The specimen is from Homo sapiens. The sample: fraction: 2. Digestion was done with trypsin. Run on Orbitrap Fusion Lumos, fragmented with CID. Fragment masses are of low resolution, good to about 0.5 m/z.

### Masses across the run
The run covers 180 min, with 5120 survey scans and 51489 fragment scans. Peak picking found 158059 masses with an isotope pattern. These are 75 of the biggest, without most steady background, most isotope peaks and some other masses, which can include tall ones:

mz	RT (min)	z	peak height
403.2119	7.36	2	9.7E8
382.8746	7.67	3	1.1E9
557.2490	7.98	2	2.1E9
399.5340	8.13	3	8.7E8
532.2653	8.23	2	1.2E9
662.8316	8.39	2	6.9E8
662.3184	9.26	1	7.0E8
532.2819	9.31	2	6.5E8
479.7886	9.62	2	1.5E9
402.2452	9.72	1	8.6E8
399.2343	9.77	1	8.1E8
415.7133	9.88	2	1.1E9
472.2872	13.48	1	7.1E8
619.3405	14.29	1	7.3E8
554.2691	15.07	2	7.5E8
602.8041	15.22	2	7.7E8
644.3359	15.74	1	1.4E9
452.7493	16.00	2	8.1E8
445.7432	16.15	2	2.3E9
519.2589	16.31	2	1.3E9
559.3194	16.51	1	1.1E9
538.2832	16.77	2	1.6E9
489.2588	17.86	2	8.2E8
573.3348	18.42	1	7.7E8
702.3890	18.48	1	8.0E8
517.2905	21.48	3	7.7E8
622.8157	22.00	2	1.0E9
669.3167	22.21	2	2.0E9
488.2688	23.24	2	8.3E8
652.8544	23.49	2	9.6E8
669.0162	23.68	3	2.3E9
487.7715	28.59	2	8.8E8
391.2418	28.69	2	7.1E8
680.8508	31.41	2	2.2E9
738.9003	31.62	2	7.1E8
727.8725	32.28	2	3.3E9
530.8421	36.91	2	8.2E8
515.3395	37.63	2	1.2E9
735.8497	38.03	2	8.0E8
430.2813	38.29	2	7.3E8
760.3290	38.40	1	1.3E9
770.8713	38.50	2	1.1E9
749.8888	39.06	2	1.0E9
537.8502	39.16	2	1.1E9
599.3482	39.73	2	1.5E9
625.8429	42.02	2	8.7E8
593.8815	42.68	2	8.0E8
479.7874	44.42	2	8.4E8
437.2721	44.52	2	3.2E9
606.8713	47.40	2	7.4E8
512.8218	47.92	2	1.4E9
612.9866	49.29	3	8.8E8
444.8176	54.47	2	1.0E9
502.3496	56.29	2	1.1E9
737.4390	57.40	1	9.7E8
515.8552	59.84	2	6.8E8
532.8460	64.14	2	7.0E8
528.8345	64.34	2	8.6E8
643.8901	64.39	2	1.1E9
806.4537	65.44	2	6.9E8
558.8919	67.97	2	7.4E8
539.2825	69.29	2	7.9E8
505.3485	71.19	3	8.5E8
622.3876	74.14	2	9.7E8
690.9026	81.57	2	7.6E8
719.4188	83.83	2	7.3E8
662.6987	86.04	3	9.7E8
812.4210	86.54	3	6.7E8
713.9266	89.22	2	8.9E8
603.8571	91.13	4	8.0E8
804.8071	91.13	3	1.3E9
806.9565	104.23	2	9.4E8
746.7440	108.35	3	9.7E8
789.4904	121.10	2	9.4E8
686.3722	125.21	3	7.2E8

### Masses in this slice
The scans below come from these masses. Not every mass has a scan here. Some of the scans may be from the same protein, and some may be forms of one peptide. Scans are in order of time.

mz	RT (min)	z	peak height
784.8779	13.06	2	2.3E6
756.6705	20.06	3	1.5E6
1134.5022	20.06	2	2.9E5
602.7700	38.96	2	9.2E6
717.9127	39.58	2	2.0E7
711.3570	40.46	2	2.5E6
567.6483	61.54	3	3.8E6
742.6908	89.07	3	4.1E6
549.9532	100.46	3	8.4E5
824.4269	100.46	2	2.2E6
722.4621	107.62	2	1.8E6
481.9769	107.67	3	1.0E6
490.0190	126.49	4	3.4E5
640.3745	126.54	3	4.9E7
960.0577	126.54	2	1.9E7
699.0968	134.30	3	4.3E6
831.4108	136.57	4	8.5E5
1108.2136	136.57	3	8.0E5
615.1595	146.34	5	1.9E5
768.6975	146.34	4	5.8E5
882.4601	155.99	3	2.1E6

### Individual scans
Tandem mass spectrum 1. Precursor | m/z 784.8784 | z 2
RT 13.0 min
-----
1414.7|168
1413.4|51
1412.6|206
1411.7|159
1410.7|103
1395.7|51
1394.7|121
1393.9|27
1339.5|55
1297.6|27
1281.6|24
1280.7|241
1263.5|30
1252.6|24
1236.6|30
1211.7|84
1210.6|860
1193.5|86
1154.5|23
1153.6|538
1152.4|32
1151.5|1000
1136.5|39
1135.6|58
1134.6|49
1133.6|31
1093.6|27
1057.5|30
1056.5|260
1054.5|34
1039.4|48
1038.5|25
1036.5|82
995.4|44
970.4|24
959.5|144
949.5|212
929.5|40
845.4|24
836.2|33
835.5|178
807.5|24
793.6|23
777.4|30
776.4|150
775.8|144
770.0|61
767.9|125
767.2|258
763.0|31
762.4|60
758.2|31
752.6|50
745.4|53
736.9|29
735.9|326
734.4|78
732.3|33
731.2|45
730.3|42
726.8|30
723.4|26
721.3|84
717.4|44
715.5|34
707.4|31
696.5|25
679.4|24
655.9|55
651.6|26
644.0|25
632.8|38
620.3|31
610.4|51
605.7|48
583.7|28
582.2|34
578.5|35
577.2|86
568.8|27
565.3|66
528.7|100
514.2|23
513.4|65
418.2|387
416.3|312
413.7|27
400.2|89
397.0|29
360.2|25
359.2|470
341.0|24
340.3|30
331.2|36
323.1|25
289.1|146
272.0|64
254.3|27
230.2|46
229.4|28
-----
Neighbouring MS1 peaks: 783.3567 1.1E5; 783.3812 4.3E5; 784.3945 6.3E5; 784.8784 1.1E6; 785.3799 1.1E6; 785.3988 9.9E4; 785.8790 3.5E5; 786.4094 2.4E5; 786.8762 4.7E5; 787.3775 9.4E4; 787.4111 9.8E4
Best match: [TMT6plex]-EGPPPQNSDENR 99%
From: E3 ubiquitin-protein ligase RLIM (RLIM, Q9NVW2)
Matched peaks: {"1151.5": "b9", "1210.6": "y11", "1153.6": "y10", "359.2": "b1", "418.2": "y3", "416.3": "b2", "1056.5": "y9", "1280.7": "b10", "949.5": "b7", "835.5": "b6", "289.1": "y2", "775.8": "precursor-H2O²⁺", "959.5": "y8", "1394.7": "b11", "528.7": "y9²⁺", "400.2": "y3-H2O", "577.2": "y10²⁺", "1193.5": "y11-NH3", "1211.7": "y11 iso1", "1036.5": "b8", "734.4": "y6", "513.4": "b3", "1135.6": "y10-H2O", "1395.7": "b11 iso1", "610.4": "b4", "1134.6": "b9-NH3", "717.4": "y6-NH3", "331.2": "a1", "1152.4": "b9 iso1", "620.3": "y5", "707.4": "b5", "1133.6": "b9-H2O", "1057.5": "y9 iso1", "1038.5": "y9-H2O", "360.2": "b1 iso1", "1281.6": "b10 iso1", "679.4": "a5", "845.4": "y7-NH3", "807.5": "a6", "1252.6": "a10", "514.2": "b3 iso1", "1154.5": "y10 iso1"}

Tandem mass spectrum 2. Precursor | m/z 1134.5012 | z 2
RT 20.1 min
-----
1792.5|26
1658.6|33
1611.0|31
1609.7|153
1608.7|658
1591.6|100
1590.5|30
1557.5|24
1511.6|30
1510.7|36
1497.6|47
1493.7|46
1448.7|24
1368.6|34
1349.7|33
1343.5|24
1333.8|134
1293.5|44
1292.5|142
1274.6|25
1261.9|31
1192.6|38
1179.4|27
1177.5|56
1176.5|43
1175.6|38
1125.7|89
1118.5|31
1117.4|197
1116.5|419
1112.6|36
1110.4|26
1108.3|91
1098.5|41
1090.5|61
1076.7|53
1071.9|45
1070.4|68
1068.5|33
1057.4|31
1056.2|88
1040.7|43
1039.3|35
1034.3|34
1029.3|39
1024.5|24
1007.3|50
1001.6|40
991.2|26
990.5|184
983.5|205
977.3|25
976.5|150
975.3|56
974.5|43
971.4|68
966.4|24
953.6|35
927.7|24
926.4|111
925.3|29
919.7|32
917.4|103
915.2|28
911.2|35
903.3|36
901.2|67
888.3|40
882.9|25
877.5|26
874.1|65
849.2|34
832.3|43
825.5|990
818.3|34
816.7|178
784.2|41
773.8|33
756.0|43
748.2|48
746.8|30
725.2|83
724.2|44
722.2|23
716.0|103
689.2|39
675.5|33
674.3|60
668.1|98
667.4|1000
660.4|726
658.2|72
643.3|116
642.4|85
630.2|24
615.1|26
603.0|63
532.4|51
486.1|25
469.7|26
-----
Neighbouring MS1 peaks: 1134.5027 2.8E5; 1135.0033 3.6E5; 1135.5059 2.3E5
Best match: [Acetyl]-MENSDSNDK[TMT6plex]GSGDQSAAQR 99%
From: E3 ubiquitin-protein ligase RLIM (RLIM, Q9NVW2)
Matched peaks: {"667.4": "y11²⁺", "825.5": "y14²⁺", "660.4": "y6", "1608.7": "b13", "983.5": "y17²⁺ or b17²⁺", "816.7": "y14-H2O²⁺", "1609.7": "b13 iso1", "976.5": "y10", "1292.5": "b9", "1333.8": "y11", "643.3": "y6-NH3", "926.4": "y16²⁺", "716.0": "y12-H2O²⁺", "917.4": "b8-H2O", "1591.6": "b13-NH3", "1125.7": "precursor-H2O²⁺", "642.4": "y6-H2O", "725.2": "y12²⁺", "532.4": "y5", "1493.7": "b12", "1293.5": "b9 iso1", "832.3": "y8", "689.2": "b6-NH3", "1349.7": "b10", "977.3": "y10 iso1", "486.1": "b4-H2O", "1274.6": "b9-H2O", "1448.7": "y12"}

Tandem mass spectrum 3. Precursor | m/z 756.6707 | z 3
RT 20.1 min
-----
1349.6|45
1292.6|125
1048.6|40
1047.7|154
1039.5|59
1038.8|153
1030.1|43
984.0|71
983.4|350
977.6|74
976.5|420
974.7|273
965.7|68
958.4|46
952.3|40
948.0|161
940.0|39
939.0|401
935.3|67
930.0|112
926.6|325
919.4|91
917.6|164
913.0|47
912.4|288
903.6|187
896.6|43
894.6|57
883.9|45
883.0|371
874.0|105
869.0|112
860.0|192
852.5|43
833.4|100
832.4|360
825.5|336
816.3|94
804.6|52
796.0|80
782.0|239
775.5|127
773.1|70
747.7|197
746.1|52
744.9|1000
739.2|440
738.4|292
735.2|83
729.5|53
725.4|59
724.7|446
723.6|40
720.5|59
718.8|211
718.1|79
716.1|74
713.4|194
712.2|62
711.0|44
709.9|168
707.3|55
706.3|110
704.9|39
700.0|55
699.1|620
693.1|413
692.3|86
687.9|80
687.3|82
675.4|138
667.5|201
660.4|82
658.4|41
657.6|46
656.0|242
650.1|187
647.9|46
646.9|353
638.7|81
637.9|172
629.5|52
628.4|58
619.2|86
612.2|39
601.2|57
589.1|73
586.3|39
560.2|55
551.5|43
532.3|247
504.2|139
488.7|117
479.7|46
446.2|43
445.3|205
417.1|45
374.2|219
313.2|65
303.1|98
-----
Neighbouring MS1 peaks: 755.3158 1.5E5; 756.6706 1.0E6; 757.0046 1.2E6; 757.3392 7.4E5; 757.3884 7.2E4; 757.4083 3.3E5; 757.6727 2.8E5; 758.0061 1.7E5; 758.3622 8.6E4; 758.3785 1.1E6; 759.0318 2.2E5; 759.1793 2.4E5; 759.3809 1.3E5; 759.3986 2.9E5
Same neutral mass as scan 2, in a different charge state and at about the same time. The peaks in common include scan 2's y5, y6, y8, y10, y11²⁺, y12²⁺, y14²⁺ and y16²⁺.
Best match: [Acetyl]-MENSDSNDK[TMT6plex]GSGDQSAAQR 99%
From: E3 ubiquitin-protein ligase RLIM (RLIM, Q9NVW2)
Matched peaks: {"699.1": "y18³⁺", "724.7": "y12²⁺", "976.5": "y10", "939.0": "b16-H2O²⁺", "883.0": "y15²⁺", "832.4": "y8", "646.9": "b9²⁺", "983.4": "b17²⁺ or y17²⁺", "825.5": "y14²⁺", "926.6": "y16²⁺", "738.4": "b12-H2O²⁺", "912.4": "b15²⁺", "974.7": "b17-H2O²⁺ or y17-H2O²⁺", "532.3": "y5", "782.0": "y13²⁺", "374.2": "y3", "718.8": "b11²⁺", "445.3": "y4", "667.5": "y11²⁺", "747.7": "b12²⁺", "860.0": "b14-H2O²⁺", "903.6": "b15-H2O²⁺", "637.9": "b9-H2O²⁺", "709.9": "b11-H2O²⁺", "917.6": "y16-H2O²⁺", "948.0": "b16²⁺", "1047.7": "b18²⁺", "504.2": "b4", "675.4": "b10²⁺", "775.5": "y7", "1292.6": "b9", "488.7": "y10²⁺", "869.0": "b14²⁺", "706.3": "b6", "874.0": "y15-H2O²⁺", "833.4": "y8 iso1", "303.1": "b2 or y2", "919.4": "y9", "619.2": "b5", "660.4": "y6", "977.6": "y10 iso1", "935.3": "b8", "601.2": "b5-H2O", "707.3": "b6 iso1", "417.1": "b3", "1349.6": "b10", "446.2": "y4 iso1"}

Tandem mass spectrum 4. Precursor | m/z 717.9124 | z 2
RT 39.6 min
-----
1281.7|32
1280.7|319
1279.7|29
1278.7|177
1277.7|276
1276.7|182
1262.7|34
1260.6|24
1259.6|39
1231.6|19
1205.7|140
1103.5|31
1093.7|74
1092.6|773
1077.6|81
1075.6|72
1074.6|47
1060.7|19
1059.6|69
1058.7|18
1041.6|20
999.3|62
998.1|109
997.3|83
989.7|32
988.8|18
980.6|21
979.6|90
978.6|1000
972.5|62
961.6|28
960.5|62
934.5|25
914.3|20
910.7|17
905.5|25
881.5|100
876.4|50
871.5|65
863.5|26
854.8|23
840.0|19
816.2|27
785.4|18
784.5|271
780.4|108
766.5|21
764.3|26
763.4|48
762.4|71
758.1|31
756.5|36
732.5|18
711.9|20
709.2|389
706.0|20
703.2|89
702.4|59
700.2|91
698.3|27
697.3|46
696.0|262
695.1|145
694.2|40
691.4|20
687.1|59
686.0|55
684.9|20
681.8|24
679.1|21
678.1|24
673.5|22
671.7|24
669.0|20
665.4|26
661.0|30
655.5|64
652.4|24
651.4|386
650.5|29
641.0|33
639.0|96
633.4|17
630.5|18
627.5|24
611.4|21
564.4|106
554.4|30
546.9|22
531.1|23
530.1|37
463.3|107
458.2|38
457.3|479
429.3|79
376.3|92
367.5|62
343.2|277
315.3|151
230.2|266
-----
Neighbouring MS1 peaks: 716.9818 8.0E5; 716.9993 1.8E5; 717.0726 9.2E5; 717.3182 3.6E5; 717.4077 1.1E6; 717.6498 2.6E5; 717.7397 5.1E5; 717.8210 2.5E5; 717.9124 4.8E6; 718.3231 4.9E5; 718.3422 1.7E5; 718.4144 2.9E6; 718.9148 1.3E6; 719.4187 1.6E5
Best match: [TMT6plex]-INPTESTSK[TMT6plex] 99%
From: Motile sperm domain-containing protein 2 (MOSPD2, Q8NHP6)
Matched peaks: {"978.6": "y7", "1092.6": "y8", "457.3": "b2", "709.2": "precursor-H2O²⁺", "651.4": "y4", "343.2": "b1", "784.5": "b5", "315.3": "a1", "780.4": "y5", "463.3": "y2", "564.4": "y3", "881.5": "y6", "376.3": "y1", "979.6": "y7 iso1", "429.3": "a2", "1093.7": "y8 iso1", "1075.6": "y8-NH3", "762.4": "y5-H2O", "1059.6": "b8", "871.5": "b6", "655.5": "b4", "972.5": "b7", "960.5": "y7-H2O", "1074.6": "y8-H2O", "458.2": "b2 iso1", "756.5": "a5", "554.4": "b3", "863.5": "y6-H2O", "652.4": "y4 iso1", "766.5": "b5-H2O", "1041.6": "b8-H2O", "1060.7": "b8 iso1", "785.4": "b5 iso1", "633.4": "y4-H2O"}

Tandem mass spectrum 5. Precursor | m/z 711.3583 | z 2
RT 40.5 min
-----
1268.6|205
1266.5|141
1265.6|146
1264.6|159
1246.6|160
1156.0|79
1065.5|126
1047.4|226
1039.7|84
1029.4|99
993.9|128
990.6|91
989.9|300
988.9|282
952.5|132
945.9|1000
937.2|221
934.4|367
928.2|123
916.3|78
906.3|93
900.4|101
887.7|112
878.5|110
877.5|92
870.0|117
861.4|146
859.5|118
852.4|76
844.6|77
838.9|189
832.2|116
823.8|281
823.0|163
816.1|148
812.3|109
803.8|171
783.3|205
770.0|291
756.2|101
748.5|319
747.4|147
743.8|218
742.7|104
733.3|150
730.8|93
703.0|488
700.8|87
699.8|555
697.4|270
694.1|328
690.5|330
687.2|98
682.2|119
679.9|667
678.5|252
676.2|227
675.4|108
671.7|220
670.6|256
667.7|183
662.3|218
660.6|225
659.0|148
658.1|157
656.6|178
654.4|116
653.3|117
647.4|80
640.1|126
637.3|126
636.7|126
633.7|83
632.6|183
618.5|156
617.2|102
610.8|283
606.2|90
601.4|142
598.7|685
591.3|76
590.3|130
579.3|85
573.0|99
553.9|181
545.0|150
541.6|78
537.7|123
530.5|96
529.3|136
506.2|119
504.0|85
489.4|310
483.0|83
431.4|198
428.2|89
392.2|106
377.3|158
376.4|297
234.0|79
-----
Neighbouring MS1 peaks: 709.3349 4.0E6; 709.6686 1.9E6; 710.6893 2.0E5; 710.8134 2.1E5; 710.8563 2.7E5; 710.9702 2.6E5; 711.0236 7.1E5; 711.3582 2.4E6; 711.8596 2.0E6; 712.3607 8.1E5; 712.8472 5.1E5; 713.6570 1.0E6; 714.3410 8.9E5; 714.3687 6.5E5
Best match: no confident match

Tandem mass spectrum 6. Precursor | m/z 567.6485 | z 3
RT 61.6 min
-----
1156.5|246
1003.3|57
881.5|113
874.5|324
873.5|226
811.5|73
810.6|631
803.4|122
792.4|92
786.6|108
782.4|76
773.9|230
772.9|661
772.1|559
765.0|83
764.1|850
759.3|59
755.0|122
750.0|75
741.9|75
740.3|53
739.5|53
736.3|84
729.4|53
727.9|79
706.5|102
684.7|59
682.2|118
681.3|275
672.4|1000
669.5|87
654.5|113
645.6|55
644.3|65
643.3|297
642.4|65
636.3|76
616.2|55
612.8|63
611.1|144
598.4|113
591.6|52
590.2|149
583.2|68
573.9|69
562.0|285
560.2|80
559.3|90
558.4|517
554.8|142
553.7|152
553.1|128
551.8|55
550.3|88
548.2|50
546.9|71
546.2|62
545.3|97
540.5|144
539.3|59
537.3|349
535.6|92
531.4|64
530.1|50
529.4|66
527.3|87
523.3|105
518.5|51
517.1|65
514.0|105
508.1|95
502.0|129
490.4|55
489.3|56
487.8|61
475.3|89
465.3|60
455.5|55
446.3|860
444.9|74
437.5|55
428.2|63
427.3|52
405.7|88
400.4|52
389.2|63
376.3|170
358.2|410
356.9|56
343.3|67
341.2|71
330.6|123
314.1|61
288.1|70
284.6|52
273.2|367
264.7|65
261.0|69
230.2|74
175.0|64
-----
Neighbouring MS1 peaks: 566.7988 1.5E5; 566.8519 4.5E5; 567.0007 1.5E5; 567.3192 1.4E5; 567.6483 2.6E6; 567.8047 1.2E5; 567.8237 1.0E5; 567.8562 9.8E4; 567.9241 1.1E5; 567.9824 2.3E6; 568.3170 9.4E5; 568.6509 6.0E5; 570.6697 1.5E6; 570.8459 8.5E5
Best match: [TMT6plex]-QPLLEAC[Carbamidomethyl]DTLRR 99%
From: Probable cysteine--tRNA ligase, mitochondrial (CARS2, Q9HA77)
Matched peaks: {"672.4": "y11²⁺", "446.3": "y7²⁺", "764.1": "b11²⁺", "810.6": "b5", "558.4": "y9-H2O²⁺", "358.2": "b1", "273.2": "y4²⁺", "643.3": "y5-NH3", "681.3": "b4", "1156.5": "b8", "755.0": "b11-H2O²⁺", "803.4": "y6-NH3", "682.2": "b4 iso1", "881.5": "b6", "545.3": "y4", "792.4": "b5-H2O", "550.3": "b3-H2O", "527.3": "y4-H2O", "811.5": "b5 iso1", "644.3": "y5-NH3 iso1", "642.4": "y5-H2O", "175.0": "y1", "314.1": "y2-NH3"}

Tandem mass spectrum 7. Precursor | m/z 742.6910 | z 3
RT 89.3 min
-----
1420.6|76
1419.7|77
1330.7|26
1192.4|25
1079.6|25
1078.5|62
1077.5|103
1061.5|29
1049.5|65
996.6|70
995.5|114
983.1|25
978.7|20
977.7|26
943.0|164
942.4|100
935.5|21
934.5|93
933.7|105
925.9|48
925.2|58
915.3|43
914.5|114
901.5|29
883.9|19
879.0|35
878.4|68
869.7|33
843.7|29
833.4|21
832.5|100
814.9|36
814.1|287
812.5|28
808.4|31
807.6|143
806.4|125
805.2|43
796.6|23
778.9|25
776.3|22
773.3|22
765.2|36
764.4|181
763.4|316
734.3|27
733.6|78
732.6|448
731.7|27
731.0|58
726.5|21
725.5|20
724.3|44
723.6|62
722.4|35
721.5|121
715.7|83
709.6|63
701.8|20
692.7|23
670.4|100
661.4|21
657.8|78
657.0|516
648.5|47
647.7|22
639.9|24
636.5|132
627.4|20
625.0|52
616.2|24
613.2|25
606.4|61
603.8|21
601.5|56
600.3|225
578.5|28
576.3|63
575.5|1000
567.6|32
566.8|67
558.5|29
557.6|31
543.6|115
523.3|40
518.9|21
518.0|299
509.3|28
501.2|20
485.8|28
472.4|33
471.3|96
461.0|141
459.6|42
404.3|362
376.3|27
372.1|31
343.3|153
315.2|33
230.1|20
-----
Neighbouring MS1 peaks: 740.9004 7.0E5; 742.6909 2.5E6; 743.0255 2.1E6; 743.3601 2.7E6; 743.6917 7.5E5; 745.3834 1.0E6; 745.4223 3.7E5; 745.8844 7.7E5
Best match: [TMT6plex]-IQEYC[Trioxidation]YDNIHFM[Oxidation]K[TMT6plex] 90%
From: eIF5-mimic protein 2 (BZW1, Q7L1Q6)
Matched peaks: {"575.5": "y7²⁺", "657.0": "y8²⁺", "732.6": "y9²⁺", "404.3": "y4²⁺", "763.4": "b4", "518.0": "y6²⁺", "814.1": "y10²⁺", "600.3": "b3", "764.4": "b4 iso1", "343.3": "b1", "807.6": "y4", "461.0": "y5²⁺", "914.5": "b5", "1077.5": "b6", "942.4": "y12²⁺", "670.4": "y3", "471.3": "b2", "1419.7": "b9", "1420.6": "b9 iso1", "878.4": "y11²⁺", "1078.5": "b6 iso1", "601.5": "b3 iso1", "925.9": "b12²⁺", "915.3": "b5 iso1", "523.3": "y2", "472.4": "b2 iso1", "808.4": "y4 iso1", "376.3": "y1", "778.9": "b10²⁺"}

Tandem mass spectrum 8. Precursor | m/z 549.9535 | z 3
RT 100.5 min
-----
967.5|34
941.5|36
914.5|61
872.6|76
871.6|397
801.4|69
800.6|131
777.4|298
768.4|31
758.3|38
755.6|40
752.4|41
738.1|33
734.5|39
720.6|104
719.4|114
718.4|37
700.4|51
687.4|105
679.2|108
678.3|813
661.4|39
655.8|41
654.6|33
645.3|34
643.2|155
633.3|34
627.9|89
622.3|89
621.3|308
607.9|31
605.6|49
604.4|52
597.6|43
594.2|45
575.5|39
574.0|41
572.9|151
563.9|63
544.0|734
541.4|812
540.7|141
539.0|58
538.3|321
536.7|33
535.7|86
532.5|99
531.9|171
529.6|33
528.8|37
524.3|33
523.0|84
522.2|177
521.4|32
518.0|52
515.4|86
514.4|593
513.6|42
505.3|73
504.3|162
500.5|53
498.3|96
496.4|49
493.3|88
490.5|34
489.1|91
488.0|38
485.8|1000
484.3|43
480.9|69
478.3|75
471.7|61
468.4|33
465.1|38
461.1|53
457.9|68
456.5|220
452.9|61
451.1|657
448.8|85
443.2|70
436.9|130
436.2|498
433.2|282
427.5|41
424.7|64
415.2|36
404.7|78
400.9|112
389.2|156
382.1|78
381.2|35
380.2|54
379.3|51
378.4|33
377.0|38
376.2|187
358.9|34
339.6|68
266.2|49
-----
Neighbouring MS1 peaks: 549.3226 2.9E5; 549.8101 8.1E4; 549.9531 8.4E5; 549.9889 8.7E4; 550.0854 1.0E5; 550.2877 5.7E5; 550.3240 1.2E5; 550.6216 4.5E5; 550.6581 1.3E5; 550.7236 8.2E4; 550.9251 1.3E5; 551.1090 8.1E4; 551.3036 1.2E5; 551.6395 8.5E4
Best match: [TMT6plex]-WGTLLAVGC[Carbamidomethyl]NDGR 99%
From: Retinoblastoma-binding protein 5 (RBBP5, Q15291)
Matched peaks: {"485.8": "b7²⁺", "678.3": "y6", "544.0": "precursor-H2O³⁺", "514.4": "b8²⁺", "436.2": "b6²⁺", "871.6": "b6", "538.3": "y10²⁺", "621.3": "y5", "777.4": "y7", "389.2": "y7²⁺", "800.6": "b5", "400.9": "b5²⁺", "679.2": "y6 iso1", "687.4": "b4", "622.3": "y5 iso1", "872.6": "b6 iso1", "443.2": "y4-H2O", "801.4": "b5 iso1", "339.6": "y6²⁺", "424.7": "y8²⁺", "461.1": "y4"}

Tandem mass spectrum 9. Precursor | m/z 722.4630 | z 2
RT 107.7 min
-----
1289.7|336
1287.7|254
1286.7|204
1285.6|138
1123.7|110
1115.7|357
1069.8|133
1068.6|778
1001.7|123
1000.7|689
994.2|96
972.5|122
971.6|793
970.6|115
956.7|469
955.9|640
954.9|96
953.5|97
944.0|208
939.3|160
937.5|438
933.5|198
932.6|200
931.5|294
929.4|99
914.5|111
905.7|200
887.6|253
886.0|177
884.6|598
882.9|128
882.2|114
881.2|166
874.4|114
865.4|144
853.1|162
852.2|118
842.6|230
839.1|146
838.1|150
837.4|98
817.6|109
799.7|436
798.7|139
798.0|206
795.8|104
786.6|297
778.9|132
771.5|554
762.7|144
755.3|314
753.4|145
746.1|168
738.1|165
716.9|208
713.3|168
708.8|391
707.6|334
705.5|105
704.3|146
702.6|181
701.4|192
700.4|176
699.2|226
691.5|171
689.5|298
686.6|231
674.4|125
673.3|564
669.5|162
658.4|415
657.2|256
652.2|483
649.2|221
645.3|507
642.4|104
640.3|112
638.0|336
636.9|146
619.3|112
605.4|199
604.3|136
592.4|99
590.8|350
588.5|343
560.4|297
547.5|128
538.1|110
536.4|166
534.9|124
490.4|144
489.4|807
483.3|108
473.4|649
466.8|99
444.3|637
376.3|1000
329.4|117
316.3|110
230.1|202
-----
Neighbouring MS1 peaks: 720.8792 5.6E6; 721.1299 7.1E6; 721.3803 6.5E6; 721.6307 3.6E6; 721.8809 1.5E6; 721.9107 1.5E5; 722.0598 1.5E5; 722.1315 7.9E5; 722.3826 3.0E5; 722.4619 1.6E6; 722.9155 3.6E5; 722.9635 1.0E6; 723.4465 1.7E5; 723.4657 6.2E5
Best match: [TMT6plex]-VDLTLLSPK[TMT6plex] 99%
From: Isoform 4 of Microtubule-associated protein 4 (MAP4, P27816-4)
Matched peaks: {"376.3": "y1", "971.6": "b7", "1068.6": "b8", "1000.7": "y7", "473.4": "y2", "444.3": "b2 or y6²⁺", "884.6": "b6", "771.5": "b5", "658.4": "b4", "1115.7": "y8", "560.4": "y3", "786.6": "y5", "887.6": "y6", "753.4": "b5-H2O", "1001.7": "y7 iso1", "972.5": "b7 iso1", "329.4": "b1", "953.5": "b7-H2O"}

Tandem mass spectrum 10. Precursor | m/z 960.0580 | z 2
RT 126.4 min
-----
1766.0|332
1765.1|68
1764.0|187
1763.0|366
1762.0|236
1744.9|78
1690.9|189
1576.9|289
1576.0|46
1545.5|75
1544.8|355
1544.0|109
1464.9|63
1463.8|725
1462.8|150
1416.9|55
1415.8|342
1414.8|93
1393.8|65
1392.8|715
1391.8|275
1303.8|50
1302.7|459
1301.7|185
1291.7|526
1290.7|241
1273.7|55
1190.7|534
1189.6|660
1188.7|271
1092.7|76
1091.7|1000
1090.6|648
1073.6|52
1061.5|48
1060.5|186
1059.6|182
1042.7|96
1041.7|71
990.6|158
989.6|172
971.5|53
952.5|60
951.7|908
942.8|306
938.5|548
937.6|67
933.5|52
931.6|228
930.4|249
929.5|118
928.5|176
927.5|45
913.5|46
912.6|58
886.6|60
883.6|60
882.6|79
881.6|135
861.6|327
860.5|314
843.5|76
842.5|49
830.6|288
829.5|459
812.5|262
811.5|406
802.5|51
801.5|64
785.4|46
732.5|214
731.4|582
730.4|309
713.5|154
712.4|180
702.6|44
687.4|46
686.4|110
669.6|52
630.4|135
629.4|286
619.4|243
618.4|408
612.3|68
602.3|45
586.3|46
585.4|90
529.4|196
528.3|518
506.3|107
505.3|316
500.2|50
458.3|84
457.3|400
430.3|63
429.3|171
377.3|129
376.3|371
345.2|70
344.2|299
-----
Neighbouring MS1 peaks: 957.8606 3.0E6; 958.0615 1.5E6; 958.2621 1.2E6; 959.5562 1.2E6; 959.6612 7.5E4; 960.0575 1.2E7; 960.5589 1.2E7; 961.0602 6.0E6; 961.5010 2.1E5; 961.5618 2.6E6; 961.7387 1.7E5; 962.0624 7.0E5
Best match: [TMT6plex]-NLATTVTEEILEK[TMT6plex] 99%
From: Heterogeneous nuclear ribonucleoprotein R (HNRNPR, O43390)
Matched peaks: {"1189.6": "y8", "1090.6": "y7", "731.4": "y4", "1190.7": "y8 iso1", "528.3": "b3", "829.5": "b6", "618.4": "y3", "811.5": "b6-H2O", "457.3": "b2", "376.3": "y1", "505.3": "y2", "860.5": "y5", "730.4": "b5", "344.2": "b1", "830.6": "b6 iso1", "629.4": "b4", "1391.8": "y10", "1188.7": "b9", "930.4": "b7", "1290.7": "y9", "732.5": "y4 iso1", "529.4": "b3 iso1", "1301.7": "b10", "1059.6": "b8", "712.4": "b5-H2O", "989.6": "y6", "429.3": "a2", "1462.8": "y11", "630.4": "b4 iso1", "377.3": "y1 iso1", "1544.0": "b12", "506.3": "y2 iso1", "1042.7": "b8-NH3", "1414.8": "b11", "458.3": "b2 iso1", "843.5": "y5-NH3", "1041.7": "b8-H2O", "612.3": "b4-NH3", "801.5": "a6", "912.6": "b7-H2O", "971.5": "y6-H2O", "1073.6": "y7-NH3", "500.2": "a3", "842.5": "y5-H2O", "1576.0": "y12", "702.6": "a5"}

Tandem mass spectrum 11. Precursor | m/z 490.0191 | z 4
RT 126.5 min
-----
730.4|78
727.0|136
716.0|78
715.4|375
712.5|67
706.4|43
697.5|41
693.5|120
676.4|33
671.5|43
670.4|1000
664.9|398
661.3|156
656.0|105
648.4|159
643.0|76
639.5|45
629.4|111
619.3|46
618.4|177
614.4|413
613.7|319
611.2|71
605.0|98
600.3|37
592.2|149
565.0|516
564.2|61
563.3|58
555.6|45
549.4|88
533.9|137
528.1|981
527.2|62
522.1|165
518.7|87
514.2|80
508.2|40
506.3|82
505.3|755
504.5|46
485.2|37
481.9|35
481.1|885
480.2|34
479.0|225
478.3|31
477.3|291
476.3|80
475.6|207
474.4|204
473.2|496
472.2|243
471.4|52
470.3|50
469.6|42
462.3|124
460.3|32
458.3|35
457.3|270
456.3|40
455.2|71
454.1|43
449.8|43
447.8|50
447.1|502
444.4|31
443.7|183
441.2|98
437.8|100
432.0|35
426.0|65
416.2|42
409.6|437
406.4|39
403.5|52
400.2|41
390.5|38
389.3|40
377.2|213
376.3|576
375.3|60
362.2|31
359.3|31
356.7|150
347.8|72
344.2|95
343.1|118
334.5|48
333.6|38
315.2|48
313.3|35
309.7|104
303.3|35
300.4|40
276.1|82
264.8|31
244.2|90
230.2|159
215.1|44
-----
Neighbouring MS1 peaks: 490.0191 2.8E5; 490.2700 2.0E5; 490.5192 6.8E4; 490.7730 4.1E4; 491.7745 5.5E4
Against scan 10, the neutral mass is about 37.95 Da heavier. Shared peaks include that scan's b2, b4, b5, y1, y2 and y3.
Best match: [TMT6plex]-NLATTVTEEILEK[TMT6plex] + a calcium ion in place of two protons (+37.947 Da) (site open) 90%
From: Heterogeneous nuclear ribonucleoprotein R (HNRNPR, O43390)
Matched peaks: {"670.4": "b10²⁺", "505.3": "y2", "376.3": "y1", "565.0": "y7²⁺", "614.4": "y8²⁺", "664.9": "y9²⁺", "715.4": "y10²⁺", "613.7": "b9²⁺", "457.3": "b2", "618.4": "y3", "727.0": "b11²⁺", "629.4": "b4", "309.7": "y3²⁺", "605.0": "b9-H2O²⁺", "549.4": "b8²⁺", "506.3": "y2 iso1", "730.4": "b5", "619.3": "y3 iso1", "458.3": "b2 iso1"}

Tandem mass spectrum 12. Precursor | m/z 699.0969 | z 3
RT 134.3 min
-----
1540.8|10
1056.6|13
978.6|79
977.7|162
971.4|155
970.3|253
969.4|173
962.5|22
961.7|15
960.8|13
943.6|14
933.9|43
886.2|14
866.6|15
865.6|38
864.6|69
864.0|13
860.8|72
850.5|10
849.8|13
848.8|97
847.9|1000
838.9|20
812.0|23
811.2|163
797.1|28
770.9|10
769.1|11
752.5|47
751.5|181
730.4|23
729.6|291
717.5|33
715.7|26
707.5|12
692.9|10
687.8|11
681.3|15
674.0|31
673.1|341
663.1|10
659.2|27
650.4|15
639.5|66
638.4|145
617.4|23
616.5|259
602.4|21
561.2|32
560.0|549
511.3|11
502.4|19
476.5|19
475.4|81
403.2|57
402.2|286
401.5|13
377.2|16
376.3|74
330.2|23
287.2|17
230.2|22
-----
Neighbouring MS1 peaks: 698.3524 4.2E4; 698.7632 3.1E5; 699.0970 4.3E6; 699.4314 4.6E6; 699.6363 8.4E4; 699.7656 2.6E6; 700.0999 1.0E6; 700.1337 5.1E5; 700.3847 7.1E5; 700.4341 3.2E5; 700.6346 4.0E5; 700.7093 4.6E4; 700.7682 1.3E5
Best match: [TMT6plex]-GDPFK[TMT6plex]DIILYVK[TMT6plex] 99%
From: eIF5-mimic protein 2 (BZW1, Q7L1Q6)
Matched peaks: {"847.9": "y10²⁺", "560.0": "b6²⁺", "673.1": "b8²⁺", "729.6": "b9²⁺", "402.2": "b2", "616.5": "b7²⁺", "751.5": "y4", "811.2": "b10²⁺", "977.7": "y6", "638.4": "y3", "475.4": "y2", "978.6": "y6 iso1", "376.3": "y1", "860.8": "b11²⁺", "864.6": "y5", "639.5": "y3 iso1", "403.2": "b2 iso1", "752.5": "y4 iso1", "865.6": "y5 iso1", "476.5": "y2 iso1", "287.2": "b1", "377.2": "y1 iso1"}

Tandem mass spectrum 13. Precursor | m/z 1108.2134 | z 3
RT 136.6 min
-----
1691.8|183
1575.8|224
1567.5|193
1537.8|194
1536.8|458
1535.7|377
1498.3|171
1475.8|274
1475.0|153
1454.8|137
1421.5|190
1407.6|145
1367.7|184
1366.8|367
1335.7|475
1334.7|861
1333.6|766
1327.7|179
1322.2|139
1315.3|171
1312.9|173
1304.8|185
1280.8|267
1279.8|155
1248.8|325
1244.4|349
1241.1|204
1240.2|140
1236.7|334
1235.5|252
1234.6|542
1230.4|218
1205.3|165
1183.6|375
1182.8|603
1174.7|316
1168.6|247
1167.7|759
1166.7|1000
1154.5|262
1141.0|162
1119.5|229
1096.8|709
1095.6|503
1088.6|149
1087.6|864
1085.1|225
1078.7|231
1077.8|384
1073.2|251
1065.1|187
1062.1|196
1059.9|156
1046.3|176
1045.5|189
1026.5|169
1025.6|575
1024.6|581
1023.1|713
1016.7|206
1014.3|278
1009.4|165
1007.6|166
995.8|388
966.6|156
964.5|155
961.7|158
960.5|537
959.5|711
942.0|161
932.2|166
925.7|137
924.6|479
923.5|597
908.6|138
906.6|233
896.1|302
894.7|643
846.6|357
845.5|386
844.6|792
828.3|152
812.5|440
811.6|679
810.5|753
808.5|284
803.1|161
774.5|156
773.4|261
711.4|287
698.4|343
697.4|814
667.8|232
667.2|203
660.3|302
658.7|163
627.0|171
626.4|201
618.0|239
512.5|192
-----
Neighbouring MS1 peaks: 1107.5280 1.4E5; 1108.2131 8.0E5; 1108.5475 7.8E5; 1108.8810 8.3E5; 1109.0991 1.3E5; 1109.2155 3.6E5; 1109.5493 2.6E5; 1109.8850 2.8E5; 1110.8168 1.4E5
Best match: [TMT6plex]-VLW[Dioxidation]LADC[Carbamidomethyl]DVSDSSC[Carbamidomethyl]SSLAATLLANHSLR 85%
From: Ribonuclease inhibitor (RNH1, P13489)
Matched peaks: {"1166.7": "y11", "697.4": "y6", "844.6": "b5", "1333.6": "b9", "1167.7": "y11 iso1", "810.5": "y7", "959.5": "b6", "894.7": "y17²⁺", "1182.8": "y22²⁺", "923.5": "y8", "1024.6": "y9", "1234.6": "b8", "960.5": "b6 iso1", "1095.6": "y10", "995.8": "y19²⁺", "845.5": "b5 iso1", "1535.7": "b11", "1366.8": "y13", "698.4": "y6 iso1", "660.3": "b3", "773.4": "b4", "1235.5": "b8 iso1", "1119.5": "b7", "626.4": "y5", "1045.5": "y20²⁺", "1304.8": "b22-H2O²⁺", "1367.7": "y13 iso1", "1691.8": "b13-H2O", "1007.6": "y9-NH3", "1141.0": "b19-H2O²⁺", "774.5": "b4 iso1", "1279.8": "y12", "1475.0": "b25²⁺", "1240.2": "y23²⁺"}

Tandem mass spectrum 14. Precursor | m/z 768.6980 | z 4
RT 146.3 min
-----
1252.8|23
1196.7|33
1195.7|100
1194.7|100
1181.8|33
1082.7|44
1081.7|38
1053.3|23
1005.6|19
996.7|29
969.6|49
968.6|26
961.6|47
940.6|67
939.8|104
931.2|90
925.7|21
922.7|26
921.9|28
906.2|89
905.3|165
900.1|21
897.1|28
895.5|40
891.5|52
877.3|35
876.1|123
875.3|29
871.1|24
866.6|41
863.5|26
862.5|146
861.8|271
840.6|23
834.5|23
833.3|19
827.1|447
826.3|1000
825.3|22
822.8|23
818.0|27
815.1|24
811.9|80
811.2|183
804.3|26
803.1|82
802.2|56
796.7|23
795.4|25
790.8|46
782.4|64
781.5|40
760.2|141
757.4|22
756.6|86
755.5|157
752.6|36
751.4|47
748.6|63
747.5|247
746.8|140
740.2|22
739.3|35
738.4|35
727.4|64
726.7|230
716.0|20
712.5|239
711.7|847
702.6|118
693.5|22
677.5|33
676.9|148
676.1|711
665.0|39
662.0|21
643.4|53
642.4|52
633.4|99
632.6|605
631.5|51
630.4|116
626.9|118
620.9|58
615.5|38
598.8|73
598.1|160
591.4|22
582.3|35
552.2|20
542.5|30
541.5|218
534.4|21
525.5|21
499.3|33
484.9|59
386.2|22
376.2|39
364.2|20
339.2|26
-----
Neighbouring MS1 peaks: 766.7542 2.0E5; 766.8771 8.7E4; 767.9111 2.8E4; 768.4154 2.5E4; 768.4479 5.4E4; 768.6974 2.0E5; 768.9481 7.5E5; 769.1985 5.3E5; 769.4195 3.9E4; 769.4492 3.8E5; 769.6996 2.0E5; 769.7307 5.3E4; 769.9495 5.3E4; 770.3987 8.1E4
Best match: [TMT6plex]-AVVMPLQLIQEQAASPNAEIHILK[TMT6plex] 99%
From: Kinesin-like protein KIF22 (KIF22, Q14807)
Matched peaks: {"826.3": "b13²⁺", "711.7": "y11²⁺", "676.1": "y10²⁺", "632.6": "y9²⁺", "861.8": "b14²⁺", "726.7": "b11²⁺", "811.2": "y13²⁺", "905.3": "b15²⁺", "598.1": "b9²⁺", "746.8": "y12²⁺", "626.9": "y15³⁺", "630.4": "b4", "939.8": "y15²⁺", "1194.7": "b9", "631.5": "b4 iso1", "376.2": "y1", "1081.7": "b8", "499.3": "b3", "968.6": "b7", "840.6": "b6"}

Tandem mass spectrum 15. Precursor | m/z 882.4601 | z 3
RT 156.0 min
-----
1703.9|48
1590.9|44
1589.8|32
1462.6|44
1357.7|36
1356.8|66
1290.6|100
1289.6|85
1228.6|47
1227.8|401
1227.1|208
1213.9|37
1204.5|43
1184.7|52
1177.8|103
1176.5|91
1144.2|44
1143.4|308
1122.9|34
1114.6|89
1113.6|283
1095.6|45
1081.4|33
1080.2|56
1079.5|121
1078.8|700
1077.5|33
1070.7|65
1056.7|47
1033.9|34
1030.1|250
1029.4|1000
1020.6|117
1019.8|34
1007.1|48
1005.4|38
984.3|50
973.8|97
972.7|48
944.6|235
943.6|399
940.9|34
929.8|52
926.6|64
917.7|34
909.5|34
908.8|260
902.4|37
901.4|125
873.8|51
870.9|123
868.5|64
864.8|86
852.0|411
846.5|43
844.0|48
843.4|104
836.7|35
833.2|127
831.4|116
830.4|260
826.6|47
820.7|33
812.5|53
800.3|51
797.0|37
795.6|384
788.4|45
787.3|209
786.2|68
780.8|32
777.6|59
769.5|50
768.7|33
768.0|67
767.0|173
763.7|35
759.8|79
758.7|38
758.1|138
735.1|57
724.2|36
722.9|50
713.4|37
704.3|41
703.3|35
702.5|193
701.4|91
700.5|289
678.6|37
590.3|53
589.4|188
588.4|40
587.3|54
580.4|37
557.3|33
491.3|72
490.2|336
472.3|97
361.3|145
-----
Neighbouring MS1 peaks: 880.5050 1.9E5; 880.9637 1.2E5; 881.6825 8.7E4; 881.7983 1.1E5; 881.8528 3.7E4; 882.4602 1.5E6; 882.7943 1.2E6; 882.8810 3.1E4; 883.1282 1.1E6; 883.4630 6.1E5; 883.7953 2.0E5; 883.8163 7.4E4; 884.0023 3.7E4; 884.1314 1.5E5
Best match: [TMT6plex]-ELDLSNN[Deamidated]C[Carbamidomethyl]LGDAGILQLVESVR 60%; [TMT6plex]-ELDLSN[Deamidated]NC[Carbamidomethyl]LGDAGILQLVESVR 35%
The site of the modification is ambiguous.
From: Ribonuclease inhibitor (RNH1, P13489)
Matched peaks (first sequence): {"1029.4": "b17²⁺", "1078.8": "b18²⁺", "852.0": "b14²⁺", "943.6": "y8", "795.6": "b13²⁺", "490.2": "y4", "1143.4": "b19²⁺", "700.5": "b4", "1113.6": "y10", "908.8": "b15²⁺", "830.4": "y7", "1030.1": "y19²⁺", "944.6": "y8 iso1", "787.3": "b5", "1227.1": "b21-H2O²⁺", "702.5": "y6", "589.4": "y5", "767.0": "b12²⁺", "361.3": "y3", "758.1": "b12-H2O²⁺", "901.4": "b6", "831.4": "y7 iso1", "843.4": "b14-H2O²⁺ or b14-NH3²⁺", "1177.8": "b20-H2O²⁺", "973.8": "y18²⁺", "472.3": "b2 or y4-H2O", "701.4": "b4 iso1", "1176.5": "b8", "1114.6": "y10 iso1", "1289.6": "b9", "491.3": "y4 iso1", "1356.8": "y13", "587.3": "b3", "590.3": "y5 iso1", "812.5": "y7-H2O", "1184.7": "y11", "769.5": "b5-H2O", "1056.7": "y9", "788.4": "b5 iso1", "1095.6": "y10-H2O", "902.4": "b6 iso1", "1357.7": "y13 iso1", "703.3": "y6 iso1", "1589.8": "b13"}

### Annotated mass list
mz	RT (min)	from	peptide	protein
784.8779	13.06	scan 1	[TMT6plex]-EGPPPQNSDENR	RLIM
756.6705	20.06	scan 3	[Acetyl]-MENSDSNDK[TMT6plex]GSGDQSAAQR	RLIM
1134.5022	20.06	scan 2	[Acetyl]-MENSDSNDK[TMT6plex]GSGDQSAAQR	RLIM
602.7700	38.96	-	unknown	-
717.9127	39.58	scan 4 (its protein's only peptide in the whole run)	[TMT6plex]-INPTESTSK[TMT6plex]	MOSPD2 (rests on one peptide)
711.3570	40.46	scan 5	unknown	-
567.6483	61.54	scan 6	[TMT6plex]-QPLLEAC[Carbamidomethyl]DTLRR	CARS2
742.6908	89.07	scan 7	[TMT6plex]-IQEYC[Trioxidation]YDNIHFM[Oxidation]K[TMT6plex]	BZW1
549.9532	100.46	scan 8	[TMT6plex]-WGTLLAVGC[Carbamidomethyl]NDGR	RBBP5
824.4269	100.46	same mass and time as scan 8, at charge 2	[TMT6plex]-WGTLLAVGC[Carbamidomethyl]NDGR	RBBP5
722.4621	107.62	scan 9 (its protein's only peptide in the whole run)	[TMT6plex]-VDLTLLSPK[TMT6plex]	MAP4 (rests on one peptide)
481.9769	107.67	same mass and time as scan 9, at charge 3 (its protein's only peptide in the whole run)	[TMT6plex]-VDLTLLSPK[TMT6plex]	MAP4 (rests on one peptide)
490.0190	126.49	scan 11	[TMT6plex]-NLATTVTEEILEK[TMT6plex] with a calcium ion in place of two protons (+37.947 Da) (unlocalised)	HNRNPR
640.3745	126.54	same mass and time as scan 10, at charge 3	[TMT6plex]-NLATTVTEEILEK[TMT6plex]	HNRNPR
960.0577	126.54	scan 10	[TMT6plex]-NLATTVTEEILEK[TMT6plex]	HNRNPR
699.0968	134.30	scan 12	[TMT6plex]-GDPFK[TMT6plex]DIILYVK[TMT6plex]	BZW1
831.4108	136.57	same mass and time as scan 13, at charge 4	[TMT6plex]-VLW[Dioxidation]LADC[Carbamidomethyl]DVSDSSC[Carbamidomethyl]SSLAATLLANHSLR	RNH1
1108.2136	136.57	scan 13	[TMT6plex]-VLW[Dioxidation]LADC[Carbamidomethyl]DVSDSSC[Carbamidomethyl]SSLAATLLANHSLR	RNH1
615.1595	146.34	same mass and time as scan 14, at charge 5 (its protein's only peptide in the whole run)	[TMT6plex]-AVVMPLQLIQEQAASPNAEIHILK[TMT6plex]	KIF22 (rests on one peptide)
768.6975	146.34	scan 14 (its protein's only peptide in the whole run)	[TMT6plex]-AVVMPLQLIQEQAASPNAEIHILK[TMT6plex]	KIF22 (rests on one peptide)
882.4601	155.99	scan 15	[TMT6plex]-ELDLSNN[Deamidated]C[Carbamidomethyl]LGDAGILQLVESVR (site uncertain)	RNH1

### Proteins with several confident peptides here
- Scans 1, 2 and 3: 2 peptides of E3 ubiquitin-protein ligase RLIM (RLIM, Q9NVW2). These scans cover residues 1-19 and 73-84 of its 624 residues.
- Scans 7 and 12: 2 peptides of eIF5-mimic protein 2 (BZW1, Q7L1Q6). These scans cover residues 268-279 and 345-357 of its 419 residues.
- Scans 13 and 15: 2 peptides of Ribonuclease inhibitor (RNH1, P13489). These scans cover residues 374-423 of its 461 residues.